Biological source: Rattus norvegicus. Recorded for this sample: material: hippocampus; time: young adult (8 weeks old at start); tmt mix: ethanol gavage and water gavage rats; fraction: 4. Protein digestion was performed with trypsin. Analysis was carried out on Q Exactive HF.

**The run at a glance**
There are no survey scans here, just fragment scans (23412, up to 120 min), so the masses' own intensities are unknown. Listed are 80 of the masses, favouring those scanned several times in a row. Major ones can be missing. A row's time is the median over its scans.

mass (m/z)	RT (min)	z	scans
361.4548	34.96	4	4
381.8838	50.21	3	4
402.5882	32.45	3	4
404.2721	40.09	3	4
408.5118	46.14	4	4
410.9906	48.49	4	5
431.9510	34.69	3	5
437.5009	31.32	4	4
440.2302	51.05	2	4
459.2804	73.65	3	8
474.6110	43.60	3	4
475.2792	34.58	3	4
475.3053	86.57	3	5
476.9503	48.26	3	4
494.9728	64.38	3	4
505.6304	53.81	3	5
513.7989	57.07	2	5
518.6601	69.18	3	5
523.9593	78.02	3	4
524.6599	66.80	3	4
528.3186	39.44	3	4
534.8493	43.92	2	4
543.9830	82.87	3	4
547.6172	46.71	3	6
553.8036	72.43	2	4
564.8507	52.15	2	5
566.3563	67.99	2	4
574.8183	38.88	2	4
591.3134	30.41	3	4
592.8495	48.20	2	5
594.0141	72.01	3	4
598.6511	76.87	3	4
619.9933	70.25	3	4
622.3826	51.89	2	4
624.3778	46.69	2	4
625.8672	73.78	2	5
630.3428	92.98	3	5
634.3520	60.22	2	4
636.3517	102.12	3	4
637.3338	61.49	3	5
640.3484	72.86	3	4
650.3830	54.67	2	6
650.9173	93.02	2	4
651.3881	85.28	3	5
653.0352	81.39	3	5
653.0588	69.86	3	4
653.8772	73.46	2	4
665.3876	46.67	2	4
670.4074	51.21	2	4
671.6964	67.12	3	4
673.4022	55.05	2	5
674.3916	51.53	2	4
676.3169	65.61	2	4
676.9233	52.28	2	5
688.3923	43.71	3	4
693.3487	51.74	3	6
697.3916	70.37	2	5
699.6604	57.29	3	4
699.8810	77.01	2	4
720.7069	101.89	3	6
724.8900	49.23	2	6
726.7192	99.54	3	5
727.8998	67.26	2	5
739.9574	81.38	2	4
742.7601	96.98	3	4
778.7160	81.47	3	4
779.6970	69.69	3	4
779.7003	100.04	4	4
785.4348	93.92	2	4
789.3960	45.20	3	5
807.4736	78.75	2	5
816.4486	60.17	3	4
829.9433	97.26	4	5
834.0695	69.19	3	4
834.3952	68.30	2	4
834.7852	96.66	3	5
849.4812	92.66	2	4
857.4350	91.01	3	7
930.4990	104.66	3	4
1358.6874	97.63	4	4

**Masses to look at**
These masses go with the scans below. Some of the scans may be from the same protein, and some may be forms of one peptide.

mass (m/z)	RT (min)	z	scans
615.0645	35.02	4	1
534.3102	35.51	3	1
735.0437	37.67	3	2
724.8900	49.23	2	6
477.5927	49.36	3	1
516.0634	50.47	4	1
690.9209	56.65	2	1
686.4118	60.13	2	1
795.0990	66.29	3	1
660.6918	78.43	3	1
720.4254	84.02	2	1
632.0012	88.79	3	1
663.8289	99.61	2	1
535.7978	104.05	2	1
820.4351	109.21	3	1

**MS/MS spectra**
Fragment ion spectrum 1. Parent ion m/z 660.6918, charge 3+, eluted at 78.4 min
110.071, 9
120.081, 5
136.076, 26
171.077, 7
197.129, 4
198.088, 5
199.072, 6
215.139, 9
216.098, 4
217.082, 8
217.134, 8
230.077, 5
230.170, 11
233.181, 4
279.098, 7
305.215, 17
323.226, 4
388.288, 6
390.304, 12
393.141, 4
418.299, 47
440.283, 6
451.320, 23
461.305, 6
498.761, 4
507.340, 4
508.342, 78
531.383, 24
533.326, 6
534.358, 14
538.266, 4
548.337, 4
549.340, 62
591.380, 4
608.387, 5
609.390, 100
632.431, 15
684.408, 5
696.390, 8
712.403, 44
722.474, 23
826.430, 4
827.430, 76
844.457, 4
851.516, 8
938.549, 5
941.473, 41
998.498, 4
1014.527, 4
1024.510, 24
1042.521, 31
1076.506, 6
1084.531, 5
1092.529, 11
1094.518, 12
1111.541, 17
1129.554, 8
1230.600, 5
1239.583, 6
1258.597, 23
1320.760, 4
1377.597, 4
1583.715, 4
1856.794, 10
Fragment ions:
m/z 136.076: Imm-Y
m/z 197.129: int(IT-H2O)
m/z 198.088: int(NT-H2O)
m/z 199.072: int(SE-H2O)
m/z 215.139: int(IT)
m/z 216.098: int(NT)
m/z 217.082: int(SE)
m/z 230.077: int(DN)
m/z 279.098: int(YD)
m/z 305.215: whole tag
m/z 390.304: a1
m/z 393.141: int(YDN)
m/z 418.299: b1
m/z 451.320: y1
m/z 508.342: y2
m/z 549.340: b2
m/z 591.380: y3-H2O
m/z 609.390: y3
m/z 684.408: a3
m/z 712.403: b3
m/z 722.474: y4
m/z 827.430: b4
m/z 851.516: y5
m/z 938.549: y6
m/z 941.473: b5
m/z 1014.527: a6
m/z 1024.510: b6-H2O
m/z 1042.521: b6
m/z 1111.541: b7-H2O
m/z 1129.554: b7
m/z 1230.600: a8
m/z 1258.597: b8
Ranked matches:
#1 [+304.2071]-LMYDNTSEITGK[+304.2071], 99%
From: E3 ubiquitin-protein ligase (Ubr1, D5MTG9)

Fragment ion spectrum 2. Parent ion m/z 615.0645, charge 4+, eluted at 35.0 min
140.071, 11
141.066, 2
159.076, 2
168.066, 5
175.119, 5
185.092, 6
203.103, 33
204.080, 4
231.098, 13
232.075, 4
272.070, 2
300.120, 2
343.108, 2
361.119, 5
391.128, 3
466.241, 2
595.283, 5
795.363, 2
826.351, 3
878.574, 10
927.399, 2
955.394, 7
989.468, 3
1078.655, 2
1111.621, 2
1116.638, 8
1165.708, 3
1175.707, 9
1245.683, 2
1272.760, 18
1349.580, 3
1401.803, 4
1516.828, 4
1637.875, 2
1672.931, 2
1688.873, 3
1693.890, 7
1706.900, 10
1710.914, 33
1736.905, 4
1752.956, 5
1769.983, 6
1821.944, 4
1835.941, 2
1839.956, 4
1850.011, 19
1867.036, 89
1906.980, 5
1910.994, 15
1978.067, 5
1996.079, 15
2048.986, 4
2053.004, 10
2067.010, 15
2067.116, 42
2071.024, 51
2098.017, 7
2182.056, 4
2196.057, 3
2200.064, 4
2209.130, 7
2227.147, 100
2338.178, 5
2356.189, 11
Fragment ions:
m/z 141.066: int(GT-H2O)
m/z 159.076: int(GT)
m/z 175.119: y1
m/z 203.103: a2
m/z 204.080: int(C[+57.0215]A-CO)
m/z 231.098: b2
m/z 232.075: int(C[+57.0215]A)
m/z 343.108: int(EC[+57.0215]A-H2O)
m/z 361.119: int(EC[+57.0215]A)
m/z 391.128: b3
m/z 466.241: int(PPRD)
m/z 595.283: int(PPRDE)
m/z 878.574: y5
m/z 1078.655: y7
m/z 1175.707: y8
m/z 1272.760: y9
m/z 1401.803: y10
m/z 1516.828: y11
m/z 1672.931: y12
m/z 1752.956: y13-NH3
m/z 1769.983: y13
m/z 1850.011: y14-NH3
m/z 1867.036: y14
m/z 1978.067: y15-H2O
m/z 1996.079: y15
m/z 2067.116: y16
m/z 2209.130: y17-H2O
m/z 2227.147: y17
m/z 2338.178: y18-H2O
m/z 2356.189: y18
Ranked matches:
#1 TEC[+57.0215]AEPPRDEPPAEGTLK[+304.2071]R, 99%
From: Serine/threonine-protein phosphatase 5 (Ppp5c, P53042)

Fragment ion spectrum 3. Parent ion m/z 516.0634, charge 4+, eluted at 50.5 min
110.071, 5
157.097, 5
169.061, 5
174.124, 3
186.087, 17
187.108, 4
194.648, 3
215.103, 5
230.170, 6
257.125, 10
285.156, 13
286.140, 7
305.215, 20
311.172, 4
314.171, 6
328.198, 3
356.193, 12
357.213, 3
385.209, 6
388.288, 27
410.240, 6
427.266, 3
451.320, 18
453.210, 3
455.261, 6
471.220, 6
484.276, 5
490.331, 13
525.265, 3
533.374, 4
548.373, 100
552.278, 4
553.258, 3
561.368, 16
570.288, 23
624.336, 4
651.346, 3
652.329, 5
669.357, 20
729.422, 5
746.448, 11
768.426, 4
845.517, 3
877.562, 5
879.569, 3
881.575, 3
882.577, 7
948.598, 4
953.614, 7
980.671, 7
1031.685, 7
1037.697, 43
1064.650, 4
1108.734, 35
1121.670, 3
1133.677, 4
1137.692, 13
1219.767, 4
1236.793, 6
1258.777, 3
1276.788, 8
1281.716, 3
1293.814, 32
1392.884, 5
Fragment ions:
m/z 157.097: b2
m/z 186.087: int(GQ)
m/z 187.108: int(VD-CO)
m/z 215.103: int(VD)
m/z 257.125: int(GQA)
m/z 285.156: b3
m/z 286.140: int(AVD)
m/z 305.215: whole tag
m/z 314.171: int(VDV)
m/z 328.198: a4
m/z 356.193: b4
m/z 385.209: int(AVDV)
m/z 427.266: a5
m/z 451.320: y1
m/z 455.261: b5
m/z 490.331: int(GK[+304.2071])
m/z 548.373: y2
m/z 552.278: b6-H2O
m/z 553.258: b6-NH3
m/z 561.368: int(AGK[+304.2071])
m/z 570.288: b6
m/z 651.346: b7-H2O
m/z 652.329: b7-NH3
m/z 669.357: b7
m/z 768.426: b8
m/z 980.671: y3
m/z 1037.697: y4
m/z 1108.734: y5
m/z 1219.767: y6-NH3
m/z 1236.793: y6
m/z 1276.788: y7-NH3
m/z 1293.814: y7
m/z 1392.884: y8
Ranked matches:
#1 VGQAVDVVGQAGK[+304.2071]PK[+304.2071], 99%
From: 26S proteasome non-ATPase regulatory subunit 2 (Psmd2, Q4FZT9)

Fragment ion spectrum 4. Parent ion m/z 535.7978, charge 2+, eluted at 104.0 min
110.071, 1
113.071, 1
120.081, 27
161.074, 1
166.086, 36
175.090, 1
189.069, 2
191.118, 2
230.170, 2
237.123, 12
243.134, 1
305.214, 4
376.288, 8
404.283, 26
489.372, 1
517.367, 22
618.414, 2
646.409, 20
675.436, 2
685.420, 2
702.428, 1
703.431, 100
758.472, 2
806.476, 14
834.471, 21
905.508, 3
Fragment ions: no ion series assigned
Ranked matches: not identified

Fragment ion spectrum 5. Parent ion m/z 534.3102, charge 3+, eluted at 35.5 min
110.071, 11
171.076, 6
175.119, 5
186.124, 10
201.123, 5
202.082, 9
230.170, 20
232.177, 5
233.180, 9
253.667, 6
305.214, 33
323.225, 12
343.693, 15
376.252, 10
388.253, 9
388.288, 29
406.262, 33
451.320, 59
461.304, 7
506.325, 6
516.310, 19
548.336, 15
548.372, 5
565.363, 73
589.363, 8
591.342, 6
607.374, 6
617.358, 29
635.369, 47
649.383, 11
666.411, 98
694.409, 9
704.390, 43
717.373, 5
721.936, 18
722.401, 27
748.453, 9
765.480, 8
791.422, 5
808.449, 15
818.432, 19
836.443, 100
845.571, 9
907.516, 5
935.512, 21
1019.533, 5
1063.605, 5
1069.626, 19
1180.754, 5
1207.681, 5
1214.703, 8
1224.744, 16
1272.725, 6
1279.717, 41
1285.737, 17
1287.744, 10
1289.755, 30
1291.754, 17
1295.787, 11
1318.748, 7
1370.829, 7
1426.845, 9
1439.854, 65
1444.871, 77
Fragment ions:
m/z 201.123: int(VT)
m/z 202.082: int(SN)
m/z 305.214: whole tag
m/z 406.262: b1
m/z 451.320: y1
m/z 506.325: a2
m/z 516.310: b2-H2O
m/z 548.336: y2-NH3
m/z 565.363: y2
m/z 607.374: a3
m/z 617.358: b3-H2O
m/z 635.369: b3
m/z 649.383: y3-NH3
m/z 666.411: y3
m/z 694.409: a4
m/z 704.390: b4-H2O
m/z 722.401: b4
m/z 748.453: y4-NH3
m/z 765.480: y4
m/z 808.449: a5
m/z 818.432: b5-H2O
m/z 836.443: b5
m/z 907.516: a6
m/z 935.512: b6
m/z 1019.533: b7-NH3
Ranked matches:
#1 [+304.2071]-TQTSNVTNK[+304.2071], 99%
From: RALY RNA binding protein-like (Ralyl, D3ZW44)

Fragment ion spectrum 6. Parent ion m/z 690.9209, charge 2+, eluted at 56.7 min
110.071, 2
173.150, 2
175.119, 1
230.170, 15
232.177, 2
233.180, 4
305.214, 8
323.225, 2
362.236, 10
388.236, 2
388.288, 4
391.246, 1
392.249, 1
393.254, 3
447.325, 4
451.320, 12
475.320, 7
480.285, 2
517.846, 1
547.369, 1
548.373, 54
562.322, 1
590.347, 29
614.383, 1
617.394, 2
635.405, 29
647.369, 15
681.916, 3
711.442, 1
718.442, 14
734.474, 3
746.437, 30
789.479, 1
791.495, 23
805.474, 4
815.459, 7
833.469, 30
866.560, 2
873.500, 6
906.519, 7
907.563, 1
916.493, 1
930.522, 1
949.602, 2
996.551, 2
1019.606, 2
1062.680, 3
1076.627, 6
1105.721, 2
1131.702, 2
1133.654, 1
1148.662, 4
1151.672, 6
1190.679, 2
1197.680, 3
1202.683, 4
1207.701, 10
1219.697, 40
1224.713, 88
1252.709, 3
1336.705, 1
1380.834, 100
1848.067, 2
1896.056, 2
Fragment ions:
m/z 305.214: whole tag
m/z 392.249: a1
m/z 451.320: y1
m/z 548.373: y2
m/z 617.394: y3-H2O
m/z 635.405: y3
m/z 647.369: b3
m/z 681.916: prec-H2O^2
m/z 718.442: a4
m/z 734.474: y4
m/z 746.437: b4
m/z 805.474: a5
m/z 815.459: b5-H2O
m/z 833.469: b5
m/z 930.522: b6
m/z 1380.834: prec
Ranked matches:
#1 [+304.2071]-DQVVSPK[+304.2071], 75%
From: Protein ABHD18 (Abhd18, Q4V7A8), if the peptide is right

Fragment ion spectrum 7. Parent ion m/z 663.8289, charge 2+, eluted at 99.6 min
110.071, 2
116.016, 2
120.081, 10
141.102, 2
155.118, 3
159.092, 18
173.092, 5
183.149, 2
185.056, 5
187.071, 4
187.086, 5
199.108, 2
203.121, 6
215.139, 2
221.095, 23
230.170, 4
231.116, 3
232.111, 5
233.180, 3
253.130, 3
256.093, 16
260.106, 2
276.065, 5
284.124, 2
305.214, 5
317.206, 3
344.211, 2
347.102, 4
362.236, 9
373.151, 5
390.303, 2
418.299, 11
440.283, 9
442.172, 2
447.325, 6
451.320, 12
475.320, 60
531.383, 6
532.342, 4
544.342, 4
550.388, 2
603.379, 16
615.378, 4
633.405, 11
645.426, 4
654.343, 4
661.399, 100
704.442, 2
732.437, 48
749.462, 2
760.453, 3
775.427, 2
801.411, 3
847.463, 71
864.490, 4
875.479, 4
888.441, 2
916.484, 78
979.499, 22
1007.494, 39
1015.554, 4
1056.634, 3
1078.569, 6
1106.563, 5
Fragment ions:
m/z 159.092: Imm-W
m/z 187.071: int(AD)
m/z 203.121: int(VM-CO)
m/z 221.095: y2
m/z 231.116: int(VM)
m/z 232.111: int(C[+57.0215]V-CO)
m/z 260.106: int(C[+57.0215]V)
m/z 276.065: int(DC[+57.0215])
m/z 305.214: whole tag
m/z 347.102: int(ADC[+57.0215])
m/z 362.236: b1
m/z 373.151: int(WAD)
m/z 447.325: a2
m/z 475.320: b2
m/z 633.405: a3
m/z 661.399: b3
m/z 704.442: a4
m/z 732.437: b4
m/z 847.463: b5
m/z 979.499: a6
m/z 1007.494: b6
m/z 1078.569: a7
m/z 1106.563: b7
Ranked matches:
#1 [+304.2071]-GLWADC[+57.0215]VMA, 99%
From: Claudin-11 (Cldn11, Q99P82)

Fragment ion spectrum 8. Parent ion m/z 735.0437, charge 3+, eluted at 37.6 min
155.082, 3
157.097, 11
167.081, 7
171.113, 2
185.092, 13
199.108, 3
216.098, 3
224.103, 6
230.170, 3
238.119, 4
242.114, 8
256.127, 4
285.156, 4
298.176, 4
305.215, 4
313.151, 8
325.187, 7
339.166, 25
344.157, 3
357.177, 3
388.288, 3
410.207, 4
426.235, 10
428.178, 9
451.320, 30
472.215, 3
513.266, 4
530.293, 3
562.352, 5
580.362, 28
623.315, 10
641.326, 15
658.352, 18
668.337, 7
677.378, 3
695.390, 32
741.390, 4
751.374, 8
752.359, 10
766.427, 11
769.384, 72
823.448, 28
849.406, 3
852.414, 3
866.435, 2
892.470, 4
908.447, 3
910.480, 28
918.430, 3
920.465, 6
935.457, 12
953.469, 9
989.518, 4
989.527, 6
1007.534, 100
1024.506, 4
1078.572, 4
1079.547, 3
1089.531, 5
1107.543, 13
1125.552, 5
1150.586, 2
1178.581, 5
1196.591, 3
Fragment ions:
m/z 157.097: int(PS-CO)
m/z 167.081: int(PS-H2O)
m/z 171.113: a2
m/z 185.092: int(PS)
m/z 199.108: b2
m/z 216.098: int(QS)
m/z 224.103: int(PSG-H2O)
m/z 238.119: int(PSA-H2O)
m/z 242.114: int(PSG)
m/z 256.127: int(PSA)
m/z 298.176: b3
m/z 305.215: whole tag
m/z 313.151: int(QPS)
m/z 325.187: int(PVQ)
m/z 344.157: int(QSQ)
m/z 357.177: int(PSAT)
m/z 426.235: b4
m/z 428.178: int(PSGAD)
m/z 451.320: y1
m/z 472.215: int(QSQQ)
m/z 513.266: b5
m/z 562.352: y2-H2O
m/z 580.362: y2
m/z 623.315: b6-H2O
m/z 641.326: b6
m/z 668.337: int(PVQSQQ)
m/z 677.378: y3-H2O
m/z 695.390: y3
m/z 741.390: a7
m/z 751.374: b7-H2O
m/z 752.359: b7-NH3
m/z 766.427: y4
m/z 769.384: b7
m/z 823.448: y5
m/z 849.406: b8-NH3
m/z 866.435: b8
m/z 892.470: y6-H2O
m/z 910.480: y6
m/z 935.457: b9-H2O
m/z 953.469: b9
m/z 989.518: y7-H2O
m/z 1007.534: y7
m/z 1024.506: b10
m/z 1078.572: y8
m/z 1107.543: b11-H2O
m/z 1125.552: b11
m/z 1178.581: b12-H2O
m/z 1196.591: b12
Ranked matches:
#1 TPVQSQQPSATAPSGADEK[+304.2071], 98%
From: 26S proteasome non-ATPase regulatory subunit 2 (Psmd2, Q4FZT9)

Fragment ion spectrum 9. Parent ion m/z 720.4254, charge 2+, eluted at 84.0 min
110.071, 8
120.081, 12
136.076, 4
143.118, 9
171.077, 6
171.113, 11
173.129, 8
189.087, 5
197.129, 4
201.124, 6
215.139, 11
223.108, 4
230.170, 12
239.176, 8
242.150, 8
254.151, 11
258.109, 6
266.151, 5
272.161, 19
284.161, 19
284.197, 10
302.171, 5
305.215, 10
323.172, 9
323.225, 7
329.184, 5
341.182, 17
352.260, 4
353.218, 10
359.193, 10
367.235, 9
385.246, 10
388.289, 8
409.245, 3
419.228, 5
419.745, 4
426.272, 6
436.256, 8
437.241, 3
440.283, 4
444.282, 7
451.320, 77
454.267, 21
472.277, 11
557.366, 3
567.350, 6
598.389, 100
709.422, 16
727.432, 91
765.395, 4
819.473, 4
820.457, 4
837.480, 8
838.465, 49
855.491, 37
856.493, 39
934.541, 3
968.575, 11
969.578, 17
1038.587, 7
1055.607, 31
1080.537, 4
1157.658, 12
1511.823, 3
Fragment ions:
m/z 120.081: Imm-F
m/z 143.118: a2
m/z 171.077: int(TS-H2O)
m/z 171.113: b2
m/z 173.129: int(SL-CO)
m/z 189.087: int(TS)
m/z 197.129: int(IT-H2O)
m/z 201.124: int(SL)
m/z 215.139: int(IT)
m/z 242.150: int(LQ)
m/z 254.151: int(GIT-H2O)
m/z 258.109: int(QE)
m/z 272.161: int(GIT)
m/z 284.161: int(ITS-H2O)
m/z 284.197: b3
m/z 302.171: int(ITS)
m/z 305.215: whole tag
m/z 329.184: int(SLQ)
m/z 359.193: int(GITS)
m/z 367.235: b4-H2O
m/z 385.246: b4
m/z 444.282: a5
m/z 451.320: y1
m/z 454.267: b5-H2O
m/z 472.277: b5
m/z 567.350: b6-H2O
m/z 598.389: y2
m/z 709.422: y3-H2O
m/z 727.432: y3
m/z 837.480: y4-H2O
m/z 838.465: y4-NH3
m/z 855.491: y4
m/z 856.493: y4 iso1
m/z 968.575: y5
m/z 1038.587: y6-NH3
m/z 1055.607: y6
Ranked matches:
#1 LGITSLQEFK[+304.2071], 99%
From: Tumor protein D52 (Tpd52, A0A8I6A6K8)

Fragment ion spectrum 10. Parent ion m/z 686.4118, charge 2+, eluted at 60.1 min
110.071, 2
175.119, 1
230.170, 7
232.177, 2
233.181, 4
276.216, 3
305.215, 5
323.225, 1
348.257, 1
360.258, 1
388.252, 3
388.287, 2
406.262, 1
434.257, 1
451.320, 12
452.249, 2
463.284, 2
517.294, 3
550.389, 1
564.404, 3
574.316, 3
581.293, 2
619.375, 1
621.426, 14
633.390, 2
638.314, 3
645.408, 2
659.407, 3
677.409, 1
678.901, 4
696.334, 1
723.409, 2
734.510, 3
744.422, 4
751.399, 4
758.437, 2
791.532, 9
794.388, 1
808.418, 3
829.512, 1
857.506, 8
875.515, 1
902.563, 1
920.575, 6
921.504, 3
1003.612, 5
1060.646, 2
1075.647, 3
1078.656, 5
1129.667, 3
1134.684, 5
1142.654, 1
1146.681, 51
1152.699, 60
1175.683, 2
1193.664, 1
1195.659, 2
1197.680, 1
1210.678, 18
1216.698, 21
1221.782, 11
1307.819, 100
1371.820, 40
Fragment ions:
m/z 305.215: whole tag
m/z 451.320: y1
m/z 452.249: b1
m/z 517.294: b2-CH4SO
m/z 564.404: y2
m/z 574.316: b3-CH4SO
m/z 581.293: b2
m/z 621.426: y3
m/z 638.314: b3
m/z 677.409: prec-H2O^2
m/z 734.510: y4
m/z 744.422: b5-CH4SO
m/z 751.399: b4
m/z 791.532: y5
m/z 808.418: b5
m/z 857.506: b6-CH4SO
m/z 902.563: y6-H2O
m/z 920.575: y6
m/z 921.504: b6
m/z 1371.820: prec
Ranked matches:
#1 [+304.2071]-M[+15.9949]EGIGLK[+304.2071], 90%
From: PRA1 family protein 3 (Arl6ip5, Q9ES40)

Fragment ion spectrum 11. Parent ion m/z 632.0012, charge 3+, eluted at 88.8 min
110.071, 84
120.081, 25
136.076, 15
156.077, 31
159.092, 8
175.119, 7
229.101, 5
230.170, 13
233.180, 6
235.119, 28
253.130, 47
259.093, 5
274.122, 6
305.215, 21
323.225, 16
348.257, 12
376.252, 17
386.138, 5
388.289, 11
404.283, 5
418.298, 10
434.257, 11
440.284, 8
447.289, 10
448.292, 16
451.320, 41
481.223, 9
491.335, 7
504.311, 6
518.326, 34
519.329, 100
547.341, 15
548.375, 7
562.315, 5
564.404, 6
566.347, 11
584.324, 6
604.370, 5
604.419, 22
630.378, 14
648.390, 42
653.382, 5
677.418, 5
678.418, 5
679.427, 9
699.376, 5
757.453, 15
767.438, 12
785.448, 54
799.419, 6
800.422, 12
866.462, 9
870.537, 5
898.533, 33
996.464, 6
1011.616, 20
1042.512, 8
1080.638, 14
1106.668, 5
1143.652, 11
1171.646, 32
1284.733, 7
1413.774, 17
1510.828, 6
Fragment ions:
m/z 110.071: Imm-H
m/z 156.077: y1
m/z 229.101: int(PM)
m/z 235.119: y2-H2O
m/z 253.130: y2
m/z 274.122: int(LC[+57.0215])
m/z 305.215: whole tag
m/z 434.257: b1
m/z 481.223: y4
m/z 547.341: b2
m/z 630.378: b3-H2O
m/z 648.390: b3
m/z 757.453: a4
m/z 767.438: b4-H2O
m/z 785.448: b4
m/z 870.537: a5
m/z 898.533: b5
m/z 996.464: y8
m/z 1011.616: b6
m/z 1143.652: a7
m/z 1171.646: b7
m/z 1284.733: b8
m/z 1413.774: b9
m/z 1510.828: b10
Ranked matches:
#1 [+304.2071]-EITHLLC[+57.0215]IEPMPH, 99%
From: E3 ubiquitin-protein ligase (Ubr1, D5MTG9)

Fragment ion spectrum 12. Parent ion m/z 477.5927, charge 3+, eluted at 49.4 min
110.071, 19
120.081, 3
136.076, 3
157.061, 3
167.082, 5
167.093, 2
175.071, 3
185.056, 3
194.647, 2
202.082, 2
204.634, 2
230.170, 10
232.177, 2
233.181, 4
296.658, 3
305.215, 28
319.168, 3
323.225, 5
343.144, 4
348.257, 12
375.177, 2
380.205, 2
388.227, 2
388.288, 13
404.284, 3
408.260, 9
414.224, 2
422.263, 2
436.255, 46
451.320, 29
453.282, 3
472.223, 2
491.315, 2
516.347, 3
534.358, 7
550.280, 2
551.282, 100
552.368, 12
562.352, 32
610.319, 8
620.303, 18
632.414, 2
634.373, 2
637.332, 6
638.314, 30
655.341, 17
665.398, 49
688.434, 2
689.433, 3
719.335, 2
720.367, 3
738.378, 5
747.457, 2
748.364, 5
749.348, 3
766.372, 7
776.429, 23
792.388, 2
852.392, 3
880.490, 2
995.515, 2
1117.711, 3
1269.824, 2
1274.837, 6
Fragment ions:
m/z 305.215: whole tag
m/z 343.144: int(QMT[-18.0106])
m/z 388.227: y4-H2O^2
m/z 408.260: a1
m/z 436.255: b1
m/z 451.320: y1
m/z 516.347: y2-H2O
m/z 534.358: y2
m/z 551.282: b2
m/z 610.319: a3
m/z 620.303: b3-H2O
m/z 638.314: b3
m/z 665.398: y3
m/z 738.378: a4
m/z 748.364: b4-H2O
m/z 749.348: b4-NH3
m/z 766.372: b4
m/z 776.429: y4-NH3
m/z 880.490: y5
m/z 995.515: y6
Ranked matches:
#1 [+304.2071]-MDSQMT[-18.0106]K[+304.2071], 90%
From: Syntaxin-1B (Stx1b, P61265)

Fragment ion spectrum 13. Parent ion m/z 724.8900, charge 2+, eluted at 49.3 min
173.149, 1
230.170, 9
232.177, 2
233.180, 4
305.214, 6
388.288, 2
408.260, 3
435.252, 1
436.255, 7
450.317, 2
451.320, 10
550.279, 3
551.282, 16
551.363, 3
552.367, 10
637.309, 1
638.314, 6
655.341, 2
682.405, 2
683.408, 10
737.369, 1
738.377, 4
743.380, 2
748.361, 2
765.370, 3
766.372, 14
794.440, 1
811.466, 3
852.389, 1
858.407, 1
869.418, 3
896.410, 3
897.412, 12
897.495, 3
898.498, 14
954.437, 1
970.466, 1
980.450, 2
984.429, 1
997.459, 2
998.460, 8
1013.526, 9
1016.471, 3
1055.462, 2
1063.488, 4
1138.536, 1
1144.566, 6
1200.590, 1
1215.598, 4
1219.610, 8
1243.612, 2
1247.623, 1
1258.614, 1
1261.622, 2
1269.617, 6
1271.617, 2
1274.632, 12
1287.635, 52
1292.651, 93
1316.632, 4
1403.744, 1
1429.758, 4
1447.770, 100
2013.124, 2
Relative to scan 12, this peptide measures about 18.01 Da heavier. Recurring here: that scan's b1, b2, b3, b4 and y1. Shifted by that mass: scan 12's y2 to 552.367, y3 to 683.408, y5 to 898.498, y6 to 1013.526.
Fragment ions:
m/z 305.214: whole tag
m/z 408.260: a1
m/z 436.255: b1
m/z 451.320: y1
m/z 551.282: b2
m/z 552.367: y2
m/z 638.314: b3
m/z 683.408: y3
m/z 738.377: a4
m/z 748.361: b4-H2O
m/z 766.372: b4
m/z 794.440: y4-NH3
m/z 811.466: y4
m/z 869.418: a5
m/z 897.412: b5
m/z 898.498: y5
m/z 970.466: a6
m/z 980.450: b6-H2O
m/z 998.460: b6
m/z 1013.526: y6
Ranked matches:
#1 [+304.2071]-MDSQMTK[+304.2071], 99%
From: Syntaxin-1B (Stx1b, P61265)

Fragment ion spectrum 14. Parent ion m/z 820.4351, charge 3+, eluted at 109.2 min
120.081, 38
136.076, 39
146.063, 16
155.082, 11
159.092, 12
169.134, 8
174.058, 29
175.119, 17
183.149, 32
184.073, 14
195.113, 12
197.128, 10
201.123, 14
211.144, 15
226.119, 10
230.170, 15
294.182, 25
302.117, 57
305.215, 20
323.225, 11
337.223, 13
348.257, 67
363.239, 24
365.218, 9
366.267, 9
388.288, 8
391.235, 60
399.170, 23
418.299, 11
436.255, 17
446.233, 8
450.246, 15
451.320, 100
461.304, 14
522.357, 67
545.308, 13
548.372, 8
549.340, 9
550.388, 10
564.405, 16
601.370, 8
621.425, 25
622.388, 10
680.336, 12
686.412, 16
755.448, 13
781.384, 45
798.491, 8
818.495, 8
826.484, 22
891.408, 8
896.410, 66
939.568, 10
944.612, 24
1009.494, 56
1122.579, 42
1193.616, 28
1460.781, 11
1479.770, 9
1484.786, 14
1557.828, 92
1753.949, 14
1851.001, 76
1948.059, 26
Fragment ions:
m/z 120.081: Imm-F
m/z 146.063: a1
m/z 155.082: int(PG)
m/z 169.134: int(PV-CO)
m/z 174.058: b1
m/z 175.119: y1
m/z 183.149: int(PL-CO)
m/z 195.113: int(PP)
m/z 197.128: int(PV)
m/z 211.144: int(PL)
m/z 226.119: int(QP)
m/z 294.182: int(PPV)
m/z 302.117: b2
m/z 365.218: int(PGPL)
m/z 391.235: int(PPPV)
m/z 399.170: b3
m/z 436.255: int(QPLP)
m/z 450.246: y4
m/z 545.308: int(PPPVPG)
m/z 549.340: int(PGPLAL)
m/z 601.370: int(PLPPPV)
m/z 680.336: y6
m/z 781.384: y7
m/z 896.410: y8
m/z 1009.494: y9
m/z 1122.579: y10
m/z 1193.616: y11
m/z 1460.781: y14
m/z 1557.828: y15
m/z 1753.949: y17
m/z 1851.001: y18
m/z 1948.059: y19
Ranked matches:
#1 [+42.0106]-MQPLPPPVPGPLALLDTTEGFAR, 99%
From: Transmembrane protein 255B (Tmem255b, A0ABK0LSH3)

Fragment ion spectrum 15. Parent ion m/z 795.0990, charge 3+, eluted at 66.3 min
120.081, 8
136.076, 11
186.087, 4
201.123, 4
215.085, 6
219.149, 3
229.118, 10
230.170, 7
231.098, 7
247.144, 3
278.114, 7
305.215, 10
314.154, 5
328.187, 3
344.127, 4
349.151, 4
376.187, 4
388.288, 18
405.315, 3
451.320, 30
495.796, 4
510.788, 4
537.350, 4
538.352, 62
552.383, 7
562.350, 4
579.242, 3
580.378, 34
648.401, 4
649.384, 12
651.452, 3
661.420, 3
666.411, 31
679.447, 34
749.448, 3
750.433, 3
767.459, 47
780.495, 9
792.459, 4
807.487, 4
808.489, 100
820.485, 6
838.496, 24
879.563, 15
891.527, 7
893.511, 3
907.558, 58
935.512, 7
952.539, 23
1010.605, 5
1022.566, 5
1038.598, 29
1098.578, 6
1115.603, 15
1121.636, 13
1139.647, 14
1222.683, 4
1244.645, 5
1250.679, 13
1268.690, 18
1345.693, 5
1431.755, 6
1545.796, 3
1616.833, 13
Fragment ions:
m/z 120.081: Imm-F
m/z 136.076: Imm-Y
m/z 186.087: int(NA)
m/z 201.123: int(VE-CO)
m/z 219.149: int(FV-CO)
m/z 229.118: int(VE)
m/z 231.098: int(TE)
m/z 247.144: int(FV)
m/z 278.114: int(YN)
m/z 305.215: whole tag
m/z 328.187: int(VEV)
m/z 349.151: int(YNA)
m/z 376.187: int(FVE)
m/z 405.315: a1
m/z 451.320: y1
m/z 538.352: y2
m/z 552.383: a2
m/z 580.378: b2
m/z 648.401: y3-H2O
m/z 649.384: y3-NH3
m/z 651.452: a3
m/z 666.411: y3
m/z 679.447: b3
m/z 749.448: y4-H2O
m/z 750.433: y4-NH3
m/z 767.459: y4
m/z 780.495: a4
m/z 808.489: b4
m/z 820.485: y5-H2O
m/z 838.496: y5
m/z 879.563: a5
m/z 907.558: b5
m/z 935.512: y6-NH3
m/z 952.539: y6
m/z 1010.605: a6
m/z 1038.598: b6
m/z 1098.578: y7-NH3
m/z 1115.603: y7
m/z 1121.636: b7-H2O
m/z 1139.647: b7
m/z 1244.645: y8
m/z 1250.679: b8-H2O
m/z 1268.690: b8
m/z 1345.693: y9
m/z 1431.755: b9
m/z 1545.796: b10
m/z 1616.833: b11
Ranked matches:
#1 K[+304.2071]FVEVMTEYNATQSK[+304.2071], 98%
From: Syntaxin-1B (Stx1b, P61265)

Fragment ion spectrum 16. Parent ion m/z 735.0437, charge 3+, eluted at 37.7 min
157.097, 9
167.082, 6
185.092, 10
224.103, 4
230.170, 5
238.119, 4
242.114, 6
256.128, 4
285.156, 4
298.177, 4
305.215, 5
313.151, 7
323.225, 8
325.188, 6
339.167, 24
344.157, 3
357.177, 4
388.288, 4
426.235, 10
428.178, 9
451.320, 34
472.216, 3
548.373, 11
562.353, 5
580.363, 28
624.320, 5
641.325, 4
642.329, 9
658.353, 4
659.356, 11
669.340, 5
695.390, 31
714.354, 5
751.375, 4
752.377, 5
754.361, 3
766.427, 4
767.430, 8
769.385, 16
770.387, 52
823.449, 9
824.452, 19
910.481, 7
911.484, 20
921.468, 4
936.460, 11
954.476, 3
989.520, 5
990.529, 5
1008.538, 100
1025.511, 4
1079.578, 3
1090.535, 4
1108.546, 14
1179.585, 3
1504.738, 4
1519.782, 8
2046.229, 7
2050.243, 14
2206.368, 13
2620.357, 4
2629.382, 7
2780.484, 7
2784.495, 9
Same precursor as scan 8 and at about the same time. The peaks in common include scan 8's b6, b7, y1, y2, y3, y4, y5 and y6.
Fragment ions:
m/z 224.103: int(PSG-H2O)
m/z 238.119: int(PSA-H2O)
m/z 242.114: int(PSG)
m/z 256.128: int(PSA)
m/z 298.177: b3
m/z 305.215: whole tag
m/z 313.151: int(QPS)
m/z 325.188: int(PVQ)
m/z 344.157: int(QSQ)
m/z 357.177: int(PSAT)
m/z 426.235: b4
m/z 428.178: int(PSGAD)
m/z 451.320: y1
m/z 472.216: int(QSQQ)
m/z 562.353: y2-H2O
m/z 580.363: y2
m/z 641.325: b6
m/z 695.390: y3
m/z 751.375: b7-H2O
m/z 766.427: y4
m/z 769.385: b7
m/z 823.449: y5
m/z 910.481: y6
m/z 989.520: y7-H2O
m/z 990.529: y7-H2O iso1
Ranked matches:
#1 TPVQSQQPSATAPSGADEK[+304.2071], 99%
From: 26S proteasome non-ATPase regulatory subunit 2 (Psmd2, Q4FZT9)

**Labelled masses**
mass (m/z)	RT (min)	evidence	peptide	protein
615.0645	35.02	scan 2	TEC[+57.0215]AEPPRDEPPAEGTLK[+304.2071]R	Ppp5c
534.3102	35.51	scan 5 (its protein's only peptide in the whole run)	[+304.2071]-TQTSNVTNK[+304.2071]	Ralyl (rests on one peptide)
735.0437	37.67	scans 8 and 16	TPVQSQQPSATAPSGADEK[+304.2071]	Psmd2
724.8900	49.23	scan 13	[+304.2071]-MDSQMTK[+304.2071]	Stx1b
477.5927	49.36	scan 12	[+304.2071]-MDSQMT[-18.0106]K[+304.2071]	Stx1b
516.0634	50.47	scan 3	VGQAVDVVGQAGK[+304.2071]PK[+304.2071]	Psmd2
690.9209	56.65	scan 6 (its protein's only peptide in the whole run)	[+304.2071]-DQVVSPK[+304.2071] (uncertain)	Abhd18, if the peptide is right (rests on one peptide)
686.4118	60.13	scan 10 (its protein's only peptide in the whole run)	[+304.2071]-M[+15.9949]EGIGLK[+304.2071]	Arl6ip5 (rests on one peptide)
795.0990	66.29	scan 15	K[+304.2071]FVEVMTEYNATQSK[+304.2071]	Stx1b
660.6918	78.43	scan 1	[+304.2071]-LMYDNTSEITGK[+304.2071]	Ubr1
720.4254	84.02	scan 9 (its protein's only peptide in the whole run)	LGITSLQEFK[+304.2071]	Tpd52 (rests on one peptide)
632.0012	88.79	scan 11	[+304.2071]-EITHLLC[+57.0215]IEPMPH	Ubr1
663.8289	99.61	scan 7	[+304.2071]-GLWADC[+57.0215]VMA	Cldn11
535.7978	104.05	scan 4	no label	-
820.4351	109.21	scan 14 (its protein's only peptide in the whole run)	[+42.0106]-MQPLPPPVPGPLALLDTTEGFAR	Tmem255b (rests on one peptide)

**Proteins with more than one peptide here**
- Scans 1 and 11: 2 peptides of E3 ubiquitin-protein ligase (Ubr1, D5MTG9). These scans cover residues 771-783 and 1053-1064 of its 1757 residues.
- Scans 3, 8 and 16: 2 peptides of 26S proteasome non-ATPase regulatory subunit 2 (Psmd2, Q4FZT9). These scans cover residues 9-27 and 846-860 of its 908 residues.
- Scans 12, 13 and 15: 2 peptides of Syntaxin-1B (Stx1b, P61265). These scans cover residues 125-139 and 182-188 of its 288 residues.